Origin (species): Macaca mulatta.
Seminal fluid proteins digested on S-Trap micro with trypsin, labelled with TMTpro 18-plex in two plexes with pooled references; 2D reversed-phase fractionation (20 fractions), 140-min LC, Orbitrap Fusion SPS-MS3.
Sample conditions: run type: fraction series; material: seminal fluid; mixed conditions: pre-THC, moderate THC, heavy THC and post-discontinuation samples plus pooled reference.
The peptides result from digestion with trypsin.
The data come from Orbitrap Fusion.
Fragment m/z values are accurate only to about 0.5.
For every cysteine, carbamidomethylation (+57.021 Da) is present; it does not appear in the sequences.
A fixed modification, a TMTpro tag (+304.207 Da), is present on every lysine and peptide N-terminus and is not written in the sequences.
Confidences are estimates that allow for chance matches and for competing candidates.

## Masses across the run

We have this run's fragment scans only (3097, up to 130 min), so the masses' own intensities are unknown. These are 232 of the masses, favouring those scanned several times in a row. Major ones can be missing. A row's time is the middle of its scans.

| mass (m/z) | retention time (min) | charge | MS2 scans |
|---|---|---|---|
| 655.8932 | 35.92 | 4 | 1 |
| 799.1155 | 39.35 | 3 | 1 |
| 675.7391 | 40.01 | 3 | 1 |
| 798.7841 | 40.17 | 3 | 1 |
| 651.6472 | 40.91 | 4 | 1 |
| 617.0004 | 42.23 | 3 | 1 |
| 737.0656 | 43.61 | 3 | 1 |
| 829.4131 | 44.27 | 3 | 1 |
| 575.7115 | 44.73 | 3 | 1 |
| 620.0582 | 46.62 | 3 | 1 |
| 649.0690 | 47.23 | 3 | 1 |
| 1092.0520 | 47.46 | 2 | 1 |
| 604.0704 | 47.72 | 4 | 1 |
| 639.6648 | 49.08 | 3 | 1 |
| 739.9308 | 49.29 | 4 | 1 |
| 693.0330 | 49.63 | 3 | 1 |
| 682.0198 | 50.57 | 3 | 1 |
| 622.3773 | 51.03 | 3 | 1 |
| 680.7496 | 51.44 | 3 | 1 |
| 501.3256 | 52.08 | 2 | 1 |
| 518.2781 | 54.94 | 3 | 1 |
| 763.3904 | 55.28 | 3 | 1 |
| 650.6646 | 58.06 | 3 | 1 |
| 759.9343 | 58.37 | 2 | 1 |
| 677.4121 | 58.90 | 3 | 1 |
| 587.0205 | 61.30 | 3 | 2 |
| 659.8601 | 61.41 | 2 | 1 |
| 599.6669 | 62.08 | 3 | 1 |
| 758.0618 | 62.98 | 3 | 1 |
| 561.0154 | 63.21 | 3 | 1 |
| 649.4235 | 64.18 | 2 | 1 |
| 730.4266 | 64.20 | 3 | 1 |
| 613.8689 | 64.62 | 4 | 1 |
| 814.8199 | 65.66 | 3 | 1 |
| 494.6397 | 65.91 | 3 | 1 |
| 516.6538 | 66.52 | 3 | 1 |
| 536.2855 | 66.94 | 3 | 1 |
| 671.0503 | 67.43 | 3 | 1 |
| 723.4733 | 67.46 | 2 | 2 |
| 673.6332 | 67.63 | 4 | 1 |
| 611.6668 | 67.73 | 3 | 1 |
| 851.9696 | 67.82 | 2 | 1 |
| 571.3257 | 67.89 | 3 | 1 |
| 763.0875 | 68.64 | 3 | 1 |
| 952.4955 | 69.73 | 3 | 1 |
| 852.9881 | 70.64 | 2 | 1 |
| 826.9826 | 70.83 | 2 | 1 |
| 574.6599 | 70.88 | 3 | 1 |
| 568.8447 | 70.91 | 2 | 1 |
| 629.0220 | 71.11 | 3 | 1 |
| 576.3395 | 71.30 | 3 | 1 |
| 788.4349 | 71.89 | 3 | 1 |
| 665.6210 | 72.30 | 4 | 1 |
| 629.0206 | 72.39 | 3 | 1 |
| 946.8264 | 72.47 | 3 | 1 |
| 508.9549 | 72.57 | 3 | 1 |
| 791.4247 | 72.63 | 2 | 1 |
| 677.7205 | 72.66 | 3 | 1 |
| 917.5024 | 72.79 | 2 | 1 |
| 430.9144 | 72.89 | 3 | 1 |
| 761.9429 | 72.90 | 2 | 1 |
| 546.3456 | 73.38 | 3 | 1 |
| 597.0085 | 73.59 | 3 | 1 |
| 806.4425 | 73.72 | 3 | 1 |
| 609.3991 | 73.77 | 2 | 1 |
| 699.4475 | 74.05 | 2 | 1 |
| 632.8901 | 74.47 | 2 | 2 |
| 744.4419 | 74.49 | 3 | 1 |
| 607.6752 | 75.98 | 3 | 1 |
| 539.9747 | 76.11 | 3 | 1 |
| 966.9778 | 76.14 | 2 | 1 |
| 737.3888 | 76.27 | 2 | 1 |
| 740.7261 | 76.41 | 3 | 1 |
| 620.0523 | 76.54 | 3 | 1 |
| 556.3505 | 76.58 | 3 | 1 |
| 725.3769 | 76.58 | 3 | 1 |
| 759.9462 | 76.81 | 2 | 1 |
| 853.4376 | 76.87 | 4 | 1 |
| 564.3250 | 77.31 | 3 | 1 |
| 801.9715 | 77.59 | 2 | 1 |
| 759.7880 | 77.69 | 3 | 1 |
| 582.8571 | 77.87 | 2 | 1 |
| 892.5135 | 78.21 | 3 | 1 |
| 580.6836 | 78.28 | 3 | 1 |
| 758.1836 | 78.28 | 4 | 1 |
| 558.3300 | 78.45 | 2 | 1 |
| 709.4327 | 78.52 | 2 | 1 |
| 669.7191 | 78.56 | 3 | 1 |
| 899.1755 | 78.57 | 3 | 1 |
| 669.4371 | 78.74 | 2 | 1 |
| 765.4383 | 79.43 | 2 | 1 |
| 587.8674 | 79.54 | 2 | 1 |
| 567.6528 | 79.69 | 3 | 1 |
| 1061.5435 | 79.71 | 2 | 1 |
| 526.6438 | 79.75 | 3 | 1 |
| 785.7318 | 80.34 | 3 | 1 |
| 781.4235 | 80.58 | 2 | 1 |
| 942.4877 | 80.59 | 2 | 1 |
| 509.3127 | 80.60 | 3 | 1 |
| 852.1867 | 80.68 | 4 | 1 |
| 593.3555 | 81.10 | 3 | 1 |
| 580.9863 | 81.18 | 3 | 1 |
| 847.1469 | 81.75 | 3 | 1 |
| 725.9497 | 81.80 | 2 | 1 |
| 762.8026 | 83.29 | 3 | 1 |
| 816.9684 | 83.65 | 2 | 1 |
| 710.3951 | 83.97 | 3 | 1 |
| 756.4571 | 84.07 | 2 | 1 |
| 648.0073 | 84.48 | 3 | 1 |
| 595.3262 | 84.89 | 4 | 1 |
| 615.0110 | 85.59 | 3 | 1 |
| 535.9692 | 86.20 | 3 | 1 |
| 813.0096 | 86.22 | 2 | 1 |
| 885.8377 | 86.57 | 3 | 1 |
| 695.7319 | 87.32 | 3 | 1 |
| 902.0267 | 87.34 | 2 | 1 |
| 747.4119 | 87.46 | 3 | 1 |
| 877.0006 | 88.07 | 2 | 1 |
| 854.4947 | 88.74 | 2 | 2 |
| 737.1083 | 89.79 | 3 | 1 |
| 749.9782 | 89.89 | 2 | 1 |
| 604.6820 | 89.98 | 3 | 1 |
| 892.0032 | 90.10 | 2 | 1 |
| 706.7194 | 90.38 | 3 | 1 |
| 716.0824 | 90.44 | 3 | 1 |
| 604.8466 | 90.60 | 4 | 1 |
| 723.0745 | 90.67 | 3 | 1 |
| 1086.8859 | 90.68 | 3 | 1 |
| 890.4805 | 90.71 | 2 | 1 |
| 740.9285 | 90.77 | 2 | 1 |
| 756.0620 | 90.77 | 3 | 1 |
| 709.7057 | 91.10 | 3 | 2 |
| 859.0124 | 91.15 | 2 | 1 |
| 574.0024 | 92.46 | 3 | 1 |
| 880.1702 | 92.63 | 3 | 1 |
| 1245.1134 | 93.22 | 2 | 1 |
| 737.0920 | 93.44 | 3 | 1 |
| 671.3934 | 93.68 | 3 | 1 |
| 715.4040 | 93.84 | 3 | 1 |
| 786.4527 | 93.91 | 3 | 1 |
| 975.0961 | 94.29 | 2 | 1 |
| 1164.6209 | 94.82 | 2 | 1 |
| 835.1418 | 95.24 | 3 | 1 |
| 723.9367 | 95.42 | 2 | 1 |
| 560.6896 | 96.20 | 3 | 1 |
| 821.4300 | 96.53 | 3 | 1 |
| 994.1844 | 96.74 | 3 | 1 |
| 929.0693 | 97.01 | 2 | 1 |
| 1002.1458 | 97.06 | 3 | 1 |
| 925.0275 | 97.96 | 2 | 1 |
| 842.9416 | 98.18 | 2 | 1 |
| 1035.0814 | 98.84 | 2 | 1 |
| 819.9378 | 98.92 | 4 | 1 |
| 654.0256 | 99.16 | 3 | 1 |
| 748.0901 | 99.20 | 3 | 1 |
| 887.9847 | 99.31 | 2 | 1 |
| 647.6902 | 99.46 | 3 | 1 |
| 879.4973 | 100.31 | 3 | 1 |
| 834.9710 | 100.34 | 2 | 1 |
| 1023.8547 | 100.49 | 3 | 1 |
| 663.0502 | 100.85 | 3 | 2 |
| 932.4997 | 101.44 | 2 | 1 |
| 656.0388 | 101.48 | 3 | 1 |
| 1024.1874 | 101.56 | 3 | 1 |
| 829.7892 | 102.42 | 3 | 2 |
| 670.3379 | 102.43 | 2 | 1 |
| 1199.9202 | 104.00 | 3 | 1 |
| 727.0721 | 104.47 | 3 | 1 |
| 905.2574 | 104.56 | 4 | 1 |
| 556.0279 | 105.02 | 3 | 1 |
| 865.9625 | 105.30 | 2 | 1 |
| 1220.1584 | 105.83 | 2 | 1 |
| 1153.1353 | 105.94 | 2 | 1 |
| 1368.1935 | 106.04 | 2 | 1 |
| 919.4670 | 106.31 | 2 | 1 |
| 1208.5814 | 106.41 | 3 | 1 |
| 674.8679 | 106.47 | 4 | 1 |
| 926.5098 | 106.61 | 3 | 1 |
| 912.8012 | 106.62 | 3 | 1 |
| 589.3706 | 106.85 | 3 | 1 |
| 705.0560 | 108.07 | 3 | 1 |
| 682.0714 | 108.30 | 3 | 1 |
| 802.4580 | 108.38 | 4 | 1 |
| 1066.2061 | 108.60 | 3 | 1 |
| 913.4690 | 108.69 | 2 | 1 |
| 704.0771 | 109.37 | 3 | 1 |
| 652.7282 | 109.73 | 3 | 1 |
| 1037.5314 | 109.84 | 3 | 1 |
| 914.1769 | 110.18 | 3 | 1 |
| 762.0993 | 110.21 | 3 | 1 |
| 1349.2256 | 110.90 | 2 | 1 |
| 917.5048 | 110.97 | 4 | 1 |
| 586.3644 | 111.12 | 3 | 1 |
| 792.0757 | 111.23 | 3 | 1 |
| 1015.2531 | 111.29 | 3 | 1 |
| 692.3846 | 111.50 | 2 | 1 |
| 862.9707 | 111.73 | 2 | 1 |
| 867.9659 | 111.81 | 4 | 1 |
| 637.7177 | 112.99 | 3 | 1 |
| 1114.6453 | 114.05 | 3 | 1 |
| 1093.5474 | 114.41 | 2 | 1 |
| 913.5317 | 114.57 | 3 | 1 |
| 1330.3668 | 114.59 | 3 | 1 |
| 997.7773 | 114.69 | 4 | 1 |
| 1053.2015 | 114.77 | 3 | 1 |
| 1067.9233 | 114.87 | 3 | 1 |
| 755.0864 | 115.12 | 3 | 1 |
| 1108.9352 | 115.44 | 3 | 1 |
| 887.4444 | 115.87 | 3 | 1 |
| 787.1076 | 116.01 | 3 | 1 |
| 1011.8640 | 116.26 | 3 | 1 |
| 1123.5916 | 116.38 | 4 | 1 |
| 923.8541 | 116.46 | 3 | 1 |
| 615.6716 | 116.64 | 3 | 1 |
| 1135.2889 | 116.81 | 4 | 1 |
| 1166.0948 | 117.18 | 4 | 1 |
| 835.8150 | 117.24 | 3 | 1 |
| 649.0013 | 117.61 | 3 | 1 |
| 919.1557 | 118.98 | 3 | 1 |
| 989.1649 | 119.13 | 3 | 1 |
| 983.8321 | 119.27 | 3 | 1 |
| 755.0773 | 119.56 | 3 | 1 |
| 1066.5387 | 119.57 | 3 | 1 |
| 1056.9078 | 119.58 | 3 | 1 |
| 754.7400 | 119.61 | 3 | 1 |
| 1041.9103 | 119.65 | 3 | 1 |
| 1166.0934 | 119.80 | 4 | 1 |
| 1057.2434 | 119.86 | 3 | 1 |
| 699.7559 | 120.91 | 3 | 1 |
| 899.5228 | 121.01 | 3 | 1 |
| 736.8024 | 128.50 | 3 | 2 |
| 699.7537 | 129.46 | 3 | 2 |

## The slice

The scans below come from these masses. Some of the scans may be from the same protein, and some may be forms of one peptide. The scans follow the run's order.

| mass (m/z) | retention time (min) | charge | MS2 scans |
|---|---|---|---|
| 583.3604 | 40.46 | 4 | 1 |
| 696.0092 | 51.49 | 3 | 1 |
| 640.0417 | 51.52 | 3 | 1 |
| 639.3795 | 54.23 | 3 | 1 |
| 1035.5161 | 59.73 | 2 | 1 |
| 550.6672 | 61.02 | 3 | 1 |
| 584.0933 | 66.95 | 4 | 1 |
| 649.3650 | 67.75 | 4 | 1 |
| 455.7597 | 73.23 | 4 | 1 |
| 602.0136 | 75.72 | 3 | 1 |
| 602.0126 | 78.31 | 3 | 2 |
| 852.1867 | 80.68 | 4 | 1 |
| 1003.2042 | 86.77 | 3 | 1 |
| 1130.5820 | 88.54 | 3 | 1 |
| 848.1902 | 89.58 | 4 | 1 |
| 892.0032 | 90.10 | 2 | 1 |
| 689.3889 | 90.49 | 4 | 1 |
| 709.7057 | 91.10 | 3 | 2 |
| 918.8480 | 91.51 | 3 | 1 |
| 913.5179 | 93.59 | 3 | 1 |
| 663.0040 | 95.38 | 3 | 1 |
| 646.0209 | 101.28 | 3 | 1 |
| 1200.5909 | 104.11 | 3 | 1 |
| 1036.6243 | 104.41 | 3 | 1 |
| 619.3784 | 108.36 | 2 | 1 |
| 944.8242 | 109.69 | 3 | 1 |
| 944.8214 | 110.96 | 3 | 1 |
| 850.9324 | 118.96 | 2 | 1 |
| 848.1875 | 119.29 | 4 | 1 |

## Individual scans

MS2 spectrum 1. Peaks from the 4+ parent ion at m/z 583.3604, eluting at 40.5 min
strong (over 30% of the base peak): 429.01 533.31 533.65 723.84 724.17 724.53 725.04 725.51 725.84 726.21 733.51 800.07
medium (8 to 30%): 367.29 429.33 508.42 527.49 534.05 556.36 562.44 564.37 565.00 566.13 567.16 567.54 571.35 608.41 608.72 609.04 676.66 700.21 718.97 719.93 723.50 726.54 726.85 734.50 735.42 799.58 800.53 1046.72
Possible identities:
#1 KKDSPEPQGK (95%)
Source protein: Calmin (CLMN, A0A1D5QQ41)
Fragment matches: y4(2+) at 367.29, y2 at 508.42, b6(3+) at 533.31, b5-18(2+) at 726.21, y4 at 733.51, y4+i at 734.50, b6(2+) at 799.58, y7 at 1046.72

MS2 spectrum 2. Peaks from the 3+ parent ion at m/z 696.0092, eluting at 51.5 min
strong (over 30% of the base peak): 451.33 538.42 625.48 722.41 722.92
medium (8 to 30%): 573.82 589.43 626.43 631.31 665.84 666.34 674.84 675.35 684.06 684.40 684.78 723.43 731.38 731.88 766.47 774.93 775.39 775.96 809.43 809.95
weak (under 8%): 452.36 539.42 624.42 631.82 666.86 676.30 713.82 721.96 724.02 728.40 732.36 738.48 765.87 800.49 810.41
Possible identities:
#1 YM[Oxidation]CENQDSISSK (99%)
Source protein: Albumin (ALB, Q28522)
Fragment matches: y1 at 451.33, y1+i at 452.36, y2 at 538.42, y2+i at 539.42, b6(2+) at 573.82, y3 at 625.48, y3+i at 626.43, b7(2+) at 631.31, b8-18(2+) at 665.84, b8(2+) at 674.84, b9-18(2+) at 722.41, b9(2+) at 731.38, y4 at 738.48, b10-18(2+) at 765.87, b10(2+) at 774.93, b3 at 775.39, y11(2+) at 809.95

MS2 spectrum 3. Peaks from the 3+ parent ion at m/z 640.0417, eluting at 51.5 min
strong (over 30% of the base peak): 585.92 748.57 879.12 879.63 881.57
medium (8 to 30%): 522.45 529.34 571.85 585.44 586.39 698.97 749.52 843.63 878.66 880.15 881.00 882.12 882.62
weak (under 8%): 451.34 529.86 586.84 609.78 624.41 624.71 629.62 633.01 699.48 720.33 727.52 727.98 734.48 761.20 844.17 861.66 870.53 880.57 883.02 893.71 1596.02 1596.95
Possible identities:
#1 CCKLPEAK (99%)
Source protein: Albumin (ALB, Q28522)
Fragment matches: y1 at 451.34, y2 at 522.45, b3(2+) at 529.34, b4(2+) at 585.92, b6(2+) at 698.97, y7(2+) at 727.52, b7(2+) at 734.48, y4 at 748.57, y4+i at 749.52, y5-18 at 843.63, y5 at 861.66

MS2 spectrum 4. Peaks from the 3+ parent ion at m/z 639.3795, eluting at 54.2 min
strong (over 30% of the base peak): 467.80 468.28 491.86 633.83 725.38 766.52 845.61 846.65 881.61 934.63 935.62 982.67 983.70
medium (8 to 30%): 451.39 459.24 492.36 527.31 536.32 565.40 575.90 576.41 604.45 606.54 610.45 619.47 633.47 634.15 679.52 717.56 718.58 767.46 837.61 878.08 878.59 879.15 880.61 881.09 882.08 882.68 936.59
Possible identities:
#1 VSILQHPASNNK (99%)
Source protein: Ig-like domain-containing protein (LOC717432, A0A5F8A179)
Fragment matches: y1 at 451.39, y6(2+) at 467.80, b6(2+) at 491.86, y7(2+) at 536.32, y2 at 565.40, b8(2+) at 575.90, b3 at 604.45, b9-18(2+) at 610.45, b9(2+) at 619.47, parent-18(3+) at 633.83, y3 at 679.52, b4 at 717.56, y4 at 766.52, y4+i at 767.46, y5 at 837.61, b5 at 845.61, b5+i at 846.65, y6 at 934.63, y6+i at 935.62, b6 at 982.67, b6+i at 983.70

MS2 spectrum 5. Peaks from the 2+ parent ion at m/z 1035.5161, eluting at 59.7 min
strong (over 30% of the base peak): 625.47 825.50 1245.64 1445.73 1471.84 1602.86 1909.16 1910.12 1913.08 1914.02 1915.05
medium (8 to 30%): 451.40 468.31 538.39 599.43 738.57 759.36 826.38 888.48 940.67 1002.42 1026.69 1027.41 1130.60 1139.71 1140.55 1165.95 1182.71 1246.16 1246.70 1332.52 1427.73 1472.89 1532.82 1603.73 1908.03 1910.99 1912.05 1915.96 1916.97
Relative to scan 2, the neutral mass is about 15.99 Da lighter. Recurring here: scan 2's y1, y2, y3 and y4. Moved by the same mass: that scan's b3 to 759.36.
Possible identities:
#1 YMCENQDSISSK (99%)
Source protein: Albumin (ALB, Q28522)
Fragment matches: y1 at 451.40, b1 at 468.31, y2 at 538.39, b2 at 599.43, y3 at 625.47, y4 at 738.57, b3 at 759.36, y5 at 825.50, y5+i at 826.38, b4 at 888.48, y6 at 940.67, b5 at 1002.42, parent-18(2+) at 1026.69, parent-17(2+) at 1027.41, b6 at 1130.60, y8 at 1182.71, b7 at 1245.64, b8 at 1332.52, b9-18 at 1427.73, b9 at 1445.73, y10 at 1471.84, y10+i at 1472.89, b10 at 1532.82, y11 at 1602.86, y11+i at 1603.73

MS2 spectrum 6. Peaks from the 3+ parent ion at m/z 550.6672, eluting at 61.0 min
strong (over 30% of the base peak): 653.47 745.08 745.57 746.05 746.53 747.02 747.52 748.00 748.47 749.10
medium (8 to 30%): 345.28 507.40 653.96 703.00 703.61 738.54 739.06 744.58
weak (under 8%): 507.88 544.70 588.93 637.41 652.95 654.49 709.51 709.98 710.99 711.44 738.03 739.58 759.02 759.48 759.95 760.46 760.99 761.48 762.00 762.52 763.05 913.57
Possible identities:
#1 KYLYEVAR (90%)
Source protein: Albumin (ALB, Q28522)
Fragment matches: y3 at 345.28, b3(2+) at 507.40, b4(2+) at 588.93, y5 at 637.41, b5(2+) at 653.47, b6(2+) at 703.00, a1 at 709.51, b7(2+) at 738.54, y7 at 913.57

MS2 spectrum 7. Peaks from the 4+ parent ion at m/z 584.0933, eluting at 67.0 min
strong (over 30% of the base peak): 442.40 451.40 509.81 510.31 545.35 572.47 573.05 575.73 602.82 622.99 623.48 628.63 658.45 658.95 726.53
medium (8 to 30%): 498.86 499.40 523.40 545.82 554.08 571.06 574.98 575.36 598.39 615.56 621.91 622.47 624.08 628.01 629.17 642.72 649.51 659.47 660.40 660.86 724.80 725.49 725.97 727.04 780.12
Possible identities:
#1 AFHDNEATFLKK (99%)
Source protein: Albumin (ALB, Q28522)
Fragment matches: y1 at 451.40, b6(2+) at 509.81, b2 at 523.40, b7(2+) at 545.35, b11(3+) at 628.63, y6(2+) at 658.45, b3 at 660.40, b10(2+) at 725.97, y8(2+) at 780.12

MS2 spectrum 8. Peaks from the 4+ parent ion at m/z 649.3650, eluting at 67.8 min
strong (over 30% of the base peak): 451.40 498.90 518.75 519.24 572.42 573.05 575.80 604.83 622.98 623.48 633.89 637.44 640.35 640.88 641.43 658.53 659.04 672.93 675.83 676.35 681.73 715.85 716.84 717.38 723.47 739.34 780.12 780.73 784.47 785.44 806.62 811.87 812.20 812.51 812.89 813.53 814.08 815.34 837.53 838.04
Relative to scan 7, the neutral mass is about 261.09 Da heavier. Shared peaks include scan 7's y1 and y8(2+). Moved by the same mass, divided by the ion's charge: that scan's b2 to 784.47 (b4 here), b6(2+) to 640.35 (b8(2+) here), b7(2+) to 675.83 (b9(2+) here).
Possible identities:
#1 CTAFHDNEATFLKK (99%)
Source protein: Albumin (ALB, Q28522)
Fragment matches: y1 at 451.40, b7(2+) at 575.80, b3 at 637.44, b8(2+) at 640.35, b9(2+) at 675.83, y8(2+) at 780.12, b4 at 784.47, b4+i at 785.44, y9(2+) at 837.53

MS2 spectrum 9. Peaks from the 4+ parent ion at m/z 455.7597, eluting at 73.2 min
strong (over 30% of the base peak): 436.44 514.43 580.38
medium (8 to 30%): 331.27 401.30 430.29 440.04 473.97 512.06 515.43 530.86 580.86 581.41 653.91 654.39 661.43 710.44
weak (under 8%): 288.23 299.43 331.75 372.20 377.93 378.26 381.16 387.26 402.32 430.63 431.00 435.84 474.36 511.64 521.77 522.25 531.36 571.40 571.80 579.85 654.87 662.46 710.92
Possible identities:
#1 RHPDYSVM[Oxidation]LLLR (98%)
Source protein: Albumin (ALB, Q28522)
Fragment matches: y2 at 288.23, y5(2+) at 331.27, y3 at 401.30, y3+i at 402.32, b8(3+) at 436.44, y4 at 514.43, y4+i at 515.43, b6(2+) at 530.86, b7(2+) at 580.38, b8(2+) at 653.91, y5 at 661.43, y5+i at 662.46, b9(2+) at 710.44

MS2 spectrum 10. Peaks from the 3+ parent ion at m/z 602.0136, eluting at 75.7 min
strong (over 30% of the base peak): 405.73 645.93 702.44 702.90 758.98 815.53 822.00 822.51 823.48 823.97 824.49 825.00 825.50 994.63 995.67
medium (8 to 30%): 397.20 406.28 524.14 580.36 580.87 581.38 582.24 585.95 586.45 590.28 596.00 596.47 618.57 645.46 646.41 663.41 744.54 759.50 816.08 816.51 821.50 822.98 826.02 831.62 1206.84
Relative to scan 9, this peptide measures about 15.99 Da lighter. Shifted by that mass, divided by the ion's charge: scan 9's b8(2+) to 645.93, b9(2+) to 702.44, y5 to 645.46.
Possible identities:
#1 RHPDYSVMLLLR (99%)
Source protein: Albumin (ALB, Q28522)
Fragment matches: b4(2+) at 405.73, b7(2+) or b2-18 at 580.36, b2-17 at 581.38, b2-17+i at 582.24, y5 at 645.46, b8(2+) at 645.93, y11-18(2+) at 663.41, b9(2+) at 702.44, y6 at 744.54, b10(2+) at 758.98, b11(2+) at 815.53, y7 at 831.62, y8 at 994.63, y8+i at 995.67, y10 at 1206.84

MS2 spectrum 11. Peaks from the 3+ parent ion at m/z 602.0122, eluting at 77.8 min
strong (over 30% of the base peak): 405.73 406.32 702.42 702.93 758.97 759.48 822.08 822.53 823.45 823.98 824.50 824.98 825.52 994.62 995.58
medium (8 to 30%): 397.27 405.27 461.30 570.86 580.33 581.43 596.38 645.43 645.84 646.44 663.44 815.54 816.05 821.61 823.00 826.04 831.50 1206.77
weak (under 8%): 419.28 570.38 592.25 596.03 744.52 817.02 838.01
The same precursor as scan 10, but 2 min later. Recurring here: scan 10's b9(2+), b10(2+), b11(2+), y5, y6, y7, y8 and y10.
Possible identities:
#1 RHPDYSVMLLLR (99%)
Source protein: Albumin (ALB, Q28522)
Fragment matches: b4(2+) at 405.73, b1 at 461.30, a2 at 570.38, b7(2+) or b2-18 at 580.33, b2-17 at 581.43, parent-18(3+) at 596.38, y5 at 645.43, b8(2+) at 645.84, y11-18(2+) at 663.44, b9(2+) at 702.42, y6 at 744.52, b10(2+) at 758.97, b11(2+) at 815.54, y7 at 831.50, y8 at 994.62, y8+i at 995.58, y10 at 1206.77

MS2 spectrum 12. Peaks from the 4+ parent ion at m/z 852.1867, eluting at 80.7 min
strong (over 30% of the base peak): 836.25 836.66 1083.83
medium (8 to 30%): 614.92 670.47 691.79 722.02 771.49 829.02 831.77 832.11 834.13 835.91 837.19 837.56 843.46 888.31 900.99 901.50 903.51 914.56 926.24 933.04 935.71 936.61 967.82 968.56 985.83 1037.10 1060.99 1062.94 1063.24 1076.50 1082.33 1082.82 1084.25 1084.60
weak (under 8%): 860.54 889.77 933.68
Possible identities:
#1 AFNAETFTFHADM[Oxidation]CTLSEKEK (90%)
Source protein: Albumin (ALB, Q28522)
Fragment matches: b11(2+) at 771.49, b12(2+) at 829.02, y10(2+) at 933.04, y11(2+) at 968.56, y12(2+) at 1037.10

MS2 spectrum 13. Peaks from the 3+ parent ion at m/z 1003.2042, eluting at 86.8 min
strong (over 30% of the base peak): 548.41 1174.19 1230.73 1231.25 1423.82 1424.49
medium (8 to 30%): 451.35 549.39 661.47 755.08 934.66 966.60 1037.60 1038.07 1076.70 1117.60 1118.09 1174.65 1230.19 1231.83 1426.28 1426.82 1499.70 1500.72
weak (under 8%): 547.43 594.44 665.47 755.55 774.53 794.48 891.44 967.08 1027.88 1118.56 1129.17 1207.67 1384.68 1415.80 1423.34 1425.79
Possible identities:
#1 AAFAECCQAADKAACLLPK (99%)
Source protein: Albumin (ALB, Q28522)
Fragment matches: y1 at 451.35, y2 at 548.41, y2+i at 549.39, b3 at 594.44, y3 at 661.47, b4 at 665.47, y8(2+) at 755.08, y4 at 774.53, b5 at 794.48, y5 at 934.66, b12(2+) at 966.60, y13(2+) at 1027.88, b14(2+) at 1037.60, y7 at 1076.70, b15(2+) at 1117.60, b16(2+) at 1174.19, y16(2+) at 1207.67, b17(2+) at 1230.73, b10 at 1384.68, b11 at 1499.70, b11+i at 1500.72

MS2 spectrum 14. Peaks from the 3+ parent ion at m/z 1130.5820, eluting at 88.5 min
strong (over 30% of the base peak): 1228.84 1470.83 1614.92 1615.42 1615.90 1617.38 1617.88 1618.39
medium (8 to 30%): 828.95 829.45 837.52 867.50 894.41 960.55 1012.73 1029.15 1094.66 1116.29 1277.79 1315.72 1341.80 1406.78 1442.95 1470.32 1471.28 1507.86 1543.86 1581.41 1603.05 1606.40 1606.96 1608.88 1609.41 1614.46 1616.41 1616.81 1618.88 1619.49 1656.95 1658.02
Relative to scan 12, this peptide measures about 15.99 Da lighter. Shared peaks include scan 12's b12(2+). Moved by the same mass, divided by the ion's charge: scan 12's y11(2+) to 960.55, y12(2+) to 1029.15.
Possible identities:
#1 AFNAETFTFHADMCTLSEKEK (99%)
Source protein: Albumin (ALB, Q28522)
Fragment matches: b12(2+) at 828.95, b5 at 837.52, b13(2+) at 894.41, y11(2+) at 960.55, y3 at 1012.73, y12(2+) at 1029.15, b17-18(2+) at 1116.29, y5 at 1228.84, b9-18 at 1315.72, y17(2+) or y6 at 1341.80, y7 at 1442.95, b20(2+) at 1470.32, b10 at 1470.83, y20(2+) at 1507.86, y8 at 1603.05, b12 at 1656.95, b12+i at 1658.02

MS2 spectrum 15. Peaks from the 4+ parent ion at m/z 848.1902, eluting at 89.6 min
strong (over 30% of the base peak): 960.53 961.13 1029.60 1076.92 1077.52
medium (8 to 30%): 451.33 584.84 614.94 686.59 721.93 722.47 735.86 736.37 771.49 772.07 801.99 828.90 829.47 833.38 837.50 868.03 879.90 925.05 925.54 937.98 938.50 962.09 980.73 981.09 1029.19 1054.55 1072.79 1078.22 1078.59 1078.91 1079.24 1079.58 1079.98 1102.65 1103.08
Same neutral mass as scan 14, in a different charge state. The peaks in common include that scan's b5, b12(2+), y11(2+) and y12(2+).
Possible identities:
#1 AFNAETFTFHADMCTLSEKEK (99%)
Source protein: Albumin (ALB, Q28522)
Fragment matches: y1 at 451.33, y5(2+) at 614.94, y12(3+) at 686.59, b10(2+) at 736.37, b11(2+) at 771.49, y8(2+) at 801.99, b12(2+) at 828.90, b5 at 837.50, y10(2+) at 925.05, b6 at 938.50, y11(2+) at 960.53, b20(3+) at 980.73, y12(2+) at 1029.19, y13(2+) at 1102.65

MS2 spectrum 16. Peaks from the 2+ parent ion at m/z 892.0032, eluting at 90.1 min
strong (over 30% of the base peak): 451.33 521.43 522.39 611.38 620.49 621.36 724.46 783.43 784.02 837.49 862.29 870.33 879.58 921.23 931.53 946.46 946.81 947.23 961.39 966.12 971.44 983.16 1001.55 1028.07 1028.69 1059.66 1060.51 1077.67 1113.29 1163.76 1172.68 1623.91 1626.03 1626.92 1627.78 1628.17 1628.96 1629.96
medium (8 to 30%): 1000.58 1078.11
Possible identities:
#1 SEVYYILCK (99%)
Source protein: Beta-defensin 121 (DEFB121, Q5J600)
Fragment matches: y1 at 451.33, b2 at 521.43, y2 at 611.38, b3 at 620.49, y3 at 724.46, b4 at 783.43, y4 at 837.49, b5 at 946.46, y5 at 1000.58, b6 at 1059.66, b6+i at 1060.51, y6 at 1163.76, b7 at 1172.68

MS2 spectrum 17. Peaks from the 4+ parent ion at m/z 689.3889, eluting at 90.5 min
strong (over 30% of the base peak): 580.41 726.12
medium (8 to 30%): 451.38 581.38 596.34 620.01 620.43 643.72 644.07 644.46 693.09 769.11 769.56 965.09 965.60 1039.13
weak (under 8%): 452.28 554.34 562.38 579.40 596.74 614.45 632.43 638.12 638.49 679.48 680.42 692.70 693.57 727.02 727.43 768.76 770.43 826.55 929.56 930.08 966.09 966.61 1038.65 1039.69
Possible identities:
#1 EQLKGVM[Oxidation]DNFAAFVEK (99%)
Source protein: Albumin (ALB, Q28522)
Fragment matches: y1 at 451.38, y1+i at 452.28, y2 at 580.41, y2+i at 581.38, b6(2+) at 632.43, y3 at 679.48, y3+i at 680.42, y4 at 826.55, b11(2+) at 929.56, b12(2+) at 965.09, b13(2+) at 1038.65

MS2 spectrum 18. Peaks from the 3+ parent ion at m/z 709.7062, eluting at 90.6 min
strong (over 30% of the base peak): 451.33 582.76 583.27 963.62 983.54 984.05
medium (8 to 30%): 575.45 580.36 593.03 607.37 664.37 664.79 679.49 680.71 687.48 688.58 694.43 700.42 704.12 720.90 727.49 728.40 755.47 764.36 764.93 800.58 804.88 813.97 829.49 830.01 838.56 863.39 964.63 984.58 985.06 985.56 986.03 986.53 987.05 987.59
Possible identities:
#1 RMPCAEDYLSVVLNR (90%)
Source protein: Albumin (ALB, Q28522)
Fragment matches: b2-17 at 575.45, b7(2+) at 582.76, b8(2+) at 664.37, y6 at 687.48, y6+i at 688.58, b9(2+) at 720.90, b10(2+) at 764.36, y7 at 800.58, b11(2+) at 813.97, b12(2+) at 863.39, y8 at 963.62, y8+i at 964.63

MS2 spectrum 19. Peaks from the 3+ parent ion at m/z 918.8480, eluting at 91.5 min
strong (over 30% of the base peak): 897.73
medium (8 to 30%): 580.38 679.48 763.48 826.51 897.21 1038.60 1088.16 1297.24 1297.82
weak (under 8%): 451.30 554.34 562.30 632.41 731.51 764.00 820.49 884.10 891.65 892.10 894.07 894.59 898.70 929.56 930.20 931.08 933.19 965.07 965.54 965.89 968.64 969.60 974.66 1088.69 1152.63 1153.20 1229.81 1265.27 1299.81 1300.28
Same neutral mass as scan 17, at another charge. Recurring here: that scan's b6(2+), b11(2+), b12(2+), b13(2+), y1, y2, y3 and y4.
Possible identities:
#1 EQLKGVM[Oxidation]DNFAAFVEK (99%)
Source protein: Albumin (ALB, Q28522)
Fragment matches: y1 at 451.30, b4(2+) at 554.34, b2 at 562.30, y2 at 580.38, b6(2+) at 632.41, y3 at 679.48, b8(2+) at 763.48, b9(2+) at 820.49, y4 at 826.51, b10(2+) at 894.07, y5 at 897.73, y5+i at 898.70, b11(2+) at 929.56, b12(2+) at 965.07, y6 at 968.64, b13(2+) at 1038.60, b14(2+) or y14-18(2+) at 1088.16, y8 at 1229.81

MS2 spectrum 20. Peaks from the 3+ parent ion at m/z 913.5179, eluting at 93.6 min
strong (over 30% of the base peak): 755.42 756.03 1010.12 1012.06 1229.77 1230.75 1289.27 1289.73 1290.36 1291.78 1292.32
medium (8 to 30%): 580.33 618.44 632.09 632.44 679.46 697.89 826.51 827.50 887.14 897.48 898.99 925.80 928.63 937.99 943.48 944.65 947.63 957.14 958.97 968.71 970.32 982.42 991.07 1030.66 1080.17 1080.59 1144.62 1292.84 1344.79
Relative to scan 19, the neutral mass is about 15.99 Da lighter. Recurring here: scan 19's b6(2+), y2, y3, y4, y5, y6 and y8. Shifted by that mass, divided by the ion's charge: scan 19's b8(2+) to 755.42, b12(2+) to 957.14, b13(2+) to 1030.66.
Possible identities:
#1 EQLKGVMDNFAAFVEK (99%)
Source protein: Albumin (ALB, Q28522)
Fragment matches: y2 at 580.33, b6(2+) at 632.44, y3 at 679.46, b7(2+) at 697.89, b8(2+) at 755.42, y4 at 826.51, y5 at 897.48, b12(2+) at 957.14, y6 at 968.71, b13(2+) at 1030.66, b14(2+) or y14-18(2+) at 1080.17, y8 at 1229.77, y8+i at 1230.75, y9 at 1344.79

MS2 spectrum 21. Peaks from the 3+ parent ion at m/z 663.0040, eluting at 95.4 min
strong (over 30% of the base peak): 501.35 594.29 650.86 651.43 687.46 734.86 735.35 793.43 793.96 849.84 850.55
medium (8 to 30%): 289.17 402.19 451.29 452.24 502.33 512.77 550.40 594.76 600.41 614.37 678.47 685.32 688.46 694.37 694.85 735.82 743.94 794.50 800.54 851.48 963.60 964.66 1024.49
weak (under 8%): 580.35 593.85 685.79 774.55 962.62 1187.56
Against scan 18, this peptide measures about 140.11 Da lighter. Shared peaks include that scan's y6, y7 and y8. Shifted by that mass, divided by the ion's charge: that scan's b7(2+) to 512.77 (b6(2+) here), b8(2+) to 594.29 (b7(2+) here), b9(2+) to 650.86 (b8(2+) here), b10(2+) to 694.37 (b9(2+) here), b11(2+) to 743.94 (b10(2+) here).
Possible identities:
#1 M[Oxidation]PCAEDYLSVVLNR (99%)
Source protein: Albumin (ALB, Q28522)
Fragment matches: y2 at 289.17, y3 at 402.19, b1 at 452.24, y4 at 501.35, y4+i at 502.33, b6(2+) at 512.77, b7(2+) at 594.29, y5 at 600.41, b8(2+) at 650.86, b9-18(2+) at 685.32, y6 at 687.46, y6+i at 688.46, b9(2+) at 694.37, b10-18(2+) at 734.86, b10(2+) at 743.94, b11(2+) at 793.43, y7 at 800.54, b12(2+) at 849.84, y8 at 963.60, b6 at 1024.49, b7 at 1187.56

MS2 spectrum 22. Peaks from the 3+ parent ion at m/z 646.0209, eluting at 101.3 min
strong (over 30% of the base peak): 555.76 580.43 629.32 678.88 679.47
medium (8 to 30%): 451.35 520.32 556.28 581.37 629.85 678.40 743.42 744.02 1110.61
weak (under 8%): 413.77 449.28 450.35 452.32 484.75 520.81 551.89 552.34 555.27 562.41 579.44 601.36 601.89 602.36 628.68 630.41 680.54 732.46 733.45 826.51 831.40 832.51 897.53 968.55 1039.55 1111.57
Against scan 20, the neutral mass is about 802.49 Da lighter. The peaks in common include that scan's y2, y3, y4 and y5. Shifted by that mass, divided by the ion's charge: scan 20's b12(2+) to 555.76 (b8(2+) here), b13(2+) to 629.32 (b9(2+) here).
Possible identities:
#1 GVMDNFAAFVEK (99%)
Source protein: Albumin (ALB, Q28522)
Fragment matches: y4(2+) at 413.77, y5(2+) at 449.28, y1 at 451.35, y1+i at 452.32, b7(2+) at 520.32, b8(2+) at 555.76, y2-18 at 562.41, y2 at 580.43, y2+i at 581.37, b9(2+) at 629.32, b10(2+) at 678.88, y3 at 679.47, y3+i at 680.54, b11(2+) at 743.42, y4 at 826.51, y5 at 897.53, b7 at 1039.55, b8 at 1110.61, b8+i at 1111.57

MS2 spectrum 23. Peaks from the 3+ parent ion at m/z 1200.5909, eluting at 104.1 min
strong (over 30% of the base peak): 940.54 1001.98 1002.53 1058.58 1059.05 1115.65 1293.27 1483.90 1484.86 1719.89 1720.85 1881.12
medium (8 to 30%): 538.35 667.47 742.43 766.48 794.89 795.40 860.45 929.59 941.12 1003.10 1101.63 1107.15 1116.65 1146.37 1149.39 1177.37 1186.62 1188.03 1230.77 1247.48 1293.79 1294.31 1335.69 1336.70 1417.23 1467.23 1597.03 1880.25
Possible identities:
#1 SHCLAEVENDEMPADLPSLAADYVESK isolated at M+1 (90%)
Source protein: Albumin (ALB, Q28522)
Fragment matches: y2 at 538.35, y3 at 667.47, y11(2+) at 742.43, y4 at 766.48, b11(2+) at 794.89, b12(2+) at 860.45, y5 at 929.59, y15(2+) at 940.54, b15(2+) at 1001.98, b6 at 1002.53, b16(2+) at 1058.58, b7 at 1101.63, b17(2+) at 1107.15, y7 at 1115.65, y7+i at 1116.65, y8 at 1186.62, b8 at 1230.77, b22(2+) at 1335.69, b23(2+) at 1417.23, y11 at 1483.90, y11+i at 1484.86, y12 at 1597.03, b12 at 1719.89, b12+i at 1720.85

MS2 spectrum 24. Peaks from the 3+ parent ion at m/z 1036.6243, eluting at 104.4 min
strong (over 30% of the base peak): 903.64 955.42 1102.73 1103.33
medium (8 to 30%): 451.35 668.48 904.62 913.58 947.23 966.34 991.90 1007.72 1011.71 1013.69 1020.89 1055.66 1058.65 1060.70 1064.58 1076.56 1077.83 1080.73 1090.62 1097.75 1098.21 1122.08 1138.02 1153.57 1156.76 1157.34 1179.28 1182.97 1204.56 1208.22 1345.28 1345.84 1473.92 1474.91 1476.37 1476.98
Possible identities:
#1 IGPILDNSTLQSEVKPILEK isolated at M+1 (50%)
#2 IGPILDNSTLQ[Deamidated]SEVKPILEK (25%)
#3 IGPILDN[Deamidated]STLQSEVKPILEK (10%)
Source protein: Protein phosphatase 2 scaffold subunit Aalpha (PPP2R1A, F6RRV0)
Fragment matches for the leading candidate: y1 at 451.35, y6(2+) or b4-17 at 668.48, y5 at 903.64, y5+i at 904.62, b6 at 913.58, y14(2+) at 1097.75, b15(2+) at 1102.73, y19(2+) at 1345.28

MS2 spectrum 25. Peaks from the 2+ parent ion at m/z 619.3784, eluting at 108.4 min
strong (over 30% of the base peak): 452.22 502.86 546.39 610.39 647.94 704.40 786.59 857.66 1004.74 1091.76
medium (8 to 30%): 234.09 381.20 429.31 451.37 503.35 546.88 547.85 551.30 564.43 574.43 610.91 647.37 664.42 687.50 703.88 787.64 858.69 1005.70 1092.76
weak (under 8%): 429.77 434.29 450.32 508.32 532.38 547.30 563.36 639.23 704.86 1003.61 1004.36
Possible identities:
#1 GLVLVAFSQ (99%)
Source protein: Albumin (ALB, Q28522)
Fragment matches: y2 at 234.09, y3 at 381.20, y4-18 at 434.29, y4 at 452.22, a3 at 546.39, y5 at 551.30, b3 at 574.43, parent-18(2+) at 610.39, y6-17 at 647.37, y6 at 664.42, b4 at 687.50, b5 at 786.59, b5+i at 787.64, b6 at 857.66, b6+i at 858.69, b7 at 1004.74, b7+i at 1005.70, b8 at 1091.76, b8+i at 1092.76

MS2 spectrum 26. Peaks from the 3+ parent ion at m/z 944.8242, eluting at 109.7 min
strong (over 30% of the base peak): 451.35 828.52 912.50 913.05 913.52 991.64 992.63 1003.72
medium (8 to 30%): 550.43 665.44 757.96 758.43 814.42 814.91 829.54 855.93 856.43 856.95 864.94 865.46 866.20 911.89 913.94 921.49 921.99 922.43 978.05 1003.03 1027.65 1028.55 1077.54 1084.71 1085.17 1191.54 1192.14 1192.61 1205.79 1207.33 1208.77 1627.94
Possible identities:
#1 CTISSSSPCMVITIYYDVK (90%)
Source protein: Casein kinase II subunit beta (CSNK2B, F7BB46)
Fragment matches: y1 at 451.35, y2 at 550.43, y3 at 665.44, b11(2+) at 757.96, b12(2+) at 814.42, y4 at 828.52, y4+i at 829.54, b13-18(2+) at 855.93, b13(2+) at 864.94, b14-18(2+) or a6 at 912.50, b14(2+) at 921.49, b6-18 at 922.43, y5 at 991.64, y5+i at 992.63, b15(2+) at 1003.03, b7 at 1027.65, b7+i at 1028.55, y16(2+) at 1077.54, b16(2+) at 1084.71, b18(2+) at 1191.54, y7 at 1205.79, b12 at 1627.94

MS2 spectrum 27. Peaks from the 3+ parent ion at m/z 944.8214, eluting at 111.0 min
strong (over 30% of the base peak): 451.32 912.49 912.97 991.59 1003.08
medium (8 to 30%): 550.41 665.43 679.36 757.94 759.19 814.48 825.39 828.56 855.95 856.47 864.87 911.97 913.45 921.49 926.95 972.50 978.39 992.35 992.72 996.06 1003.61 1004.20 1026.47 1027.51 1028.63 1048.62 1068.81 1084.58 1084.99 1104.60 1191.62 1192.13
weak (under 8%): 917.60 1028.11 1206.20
Same precursor as scan 26. Recurring here: scan 26's b15(2+), b16(2+), b18(2+), y1, y2, y3, y4 and y5.
Possible identities:
#1 CTISSSSPCMVITIYYDVK (90%)
Source protein: Casein kinase II subunit beta (CSNK2B, F7BB46)
Fragment matches: y1 at 451.32, y2 at 550.41, y3 at 665.43, b3 at 679.36, b11(2+) at 757.94, b12(2+) at 814.48, y4 at 828.56, b13-18(2+) at 855.95, b13(2+) at 864.87, b14-18(2+) or a6 at 912.49, b14(2+) at 921.49, y5 at 991.59, b15(2+) at 1003.08, b7 at 1027.51, b16(2+) at 1084.99, y6 at 1104.60, b18(2+) at 1191.62

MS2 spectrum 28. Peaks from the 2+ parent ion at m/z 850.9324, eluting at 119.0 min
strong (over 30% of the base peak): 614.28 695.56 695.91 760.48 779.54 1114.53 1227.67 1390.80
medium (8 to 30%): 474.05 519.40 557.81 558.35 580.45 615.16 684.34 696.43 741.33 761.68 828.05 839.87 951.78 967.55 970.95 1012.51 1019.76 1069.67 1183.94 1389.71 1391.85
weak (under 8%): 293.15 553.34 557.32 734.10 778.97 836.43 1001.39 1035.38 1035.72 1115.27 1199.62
Possible identities:
#1 DVFLGMFLYEY (99%)
Source protein: Albumin (ALB, Q28522)
Fragment matches: y2-18 at 293.15, y3 at 474.05, b2 at 519.40, b4 at 779.54, b5 at 836.43, b6 at 967.55, y8 at 1035.38, b7 at 1114.53, a8 at 1199.62, b8 at 1227.67, b9 at 1390.80, b9+i at 1391.85

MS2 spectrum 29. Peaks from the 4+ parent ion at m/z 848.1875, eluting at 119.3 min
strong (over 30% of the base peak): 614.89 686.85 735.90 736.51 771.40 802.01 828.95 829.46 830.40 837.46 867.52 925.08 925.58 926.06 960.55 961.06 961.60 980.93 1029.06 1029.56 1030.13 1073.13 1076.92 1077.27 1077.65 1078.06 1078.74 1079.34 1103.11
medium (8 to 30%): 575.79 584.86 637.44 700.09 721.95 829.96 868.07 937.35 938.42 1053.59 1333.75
The same neutral mass as scan 14, at another charge, but 31 min later. Shared peaks include scan 14's b5, b12(2+), y11(2+) and y12(2+).
Possible identities:
#1 AFNAETFTFHADMCTLSEKEK (99%)
Source protein: Albumin (ALB, Q28522)
Fragment matches: b3 at 637.44, y7(2+) at 721.95, b10(2+) at 735.90, b11(2+) at 771.40, b12(2+) at 828.95, b5 at 837.46, y10(2+) at 925.08, y11(2+) at 960.55, y12(2+) at 1029.06, b9 at 1333.75

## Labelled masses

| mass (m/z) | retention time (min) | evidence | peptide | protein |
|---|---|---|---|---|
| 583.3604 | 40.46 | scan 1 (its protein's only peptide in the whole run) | KKDSPEPQGK | CLMN (rests on one peptide) |
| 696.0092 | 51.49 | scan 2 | YM[Oxidation]CENQDSISSK | ALB |
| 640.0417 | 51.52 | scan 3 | CCKLPEAK | ALB |
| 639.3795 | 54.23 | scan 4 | VSILQHPASNNK | Ig-like domain-containing protein (A0A5F8A179) |
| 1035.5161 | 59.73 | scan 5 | YMCENQDSISSK | ALB |
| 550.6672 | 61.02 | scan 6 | KYLYEVAR | ALB |
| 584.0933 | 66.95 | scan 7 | AFHDNEATFLKK | ALB |
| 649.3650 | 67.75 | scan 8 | CTAFHDNEATFLKK | ALB |
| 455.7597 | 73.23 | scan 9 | RHPDYSVM[Oxidation]LLLR | ALB |
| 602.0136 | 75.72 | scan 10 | RHPDYSVMLLLR | ALB |
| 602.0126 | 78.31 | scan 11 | RHPDYSVMLLLR | ALB |
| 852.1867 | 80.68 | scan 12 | AFNAETFTFHADM[Oxidation]CTLSEKEK | ALB |
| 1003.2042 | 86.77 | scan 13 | AAFAECCQAADKAACLLPK | ALB |
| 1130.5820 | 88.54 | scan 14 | AFNAETFTFHADMCTLSEKEK | ALB |
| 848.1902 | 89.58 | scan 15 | AFNAETFTFHADMCTLSEKEK | ALB |
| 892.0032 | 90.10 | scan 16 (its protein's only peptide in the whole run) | SEVYYILCK | DEFB121 (rests on one peptide) |
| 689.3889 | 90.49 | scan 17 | EQLKGVM[Oxidation]DNFAAFVEK | ALB |
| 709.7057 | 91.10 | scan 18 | RMPCAEDYLSVVLNR | ALB |
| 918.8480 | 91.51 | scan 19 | EQLKGVM[Oxidation]DNFAAFVEK | ALB |
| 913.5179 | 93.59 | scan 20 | EQLKGVMDNFAAFVEK | ALB |
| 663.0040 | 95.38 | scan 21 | M[Oxidation]PCAEDYLSVVLNR | ALB |
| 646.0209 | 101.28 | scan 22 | GVMDNFAAFVEK | ALB |
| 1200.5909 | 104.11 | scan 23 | SHCLAEVENDEMPADLPSLAADYVESK isolated at M+1 | ALB |
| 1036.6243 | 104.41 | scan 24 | IGPILDNSTLQSEVKPILEK isolated at M+1 (modification uncertain) | PPP2R1A |
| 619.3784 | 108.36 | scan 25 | GLVLVAFSQ | ALB |
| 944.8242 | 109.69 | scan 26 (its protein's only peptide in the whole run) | CTISSSSPCMVITIYYDVK | CSNK2B (rests on one peptide) |
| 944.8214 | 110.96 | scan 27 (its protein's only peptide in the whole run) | CTISSSSPCMVITIYYDVK | CSNK2B (rests on one peptide) |
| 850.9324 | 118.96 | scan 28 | DVFLGMFLYEY | ALB |
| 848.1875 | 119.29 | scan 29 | AFNAETFTFHADMCTLSEKEK | ALB |

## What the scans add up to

- Scans 2, 3, 5, 6, 7, 8, 9, 10, 11, 12, 13, 14, 15, 17, 18, 19, 20, 21, 22, 23, 25, 28 and 29: 15 peptides of Albumin (ALB, Q28522). These scans cover residues 37-45, 140-160, 179-197, 279-290, 303-329, 340-350, 353-364, 453-475, 517-537 and 558-573 of its 600 residues.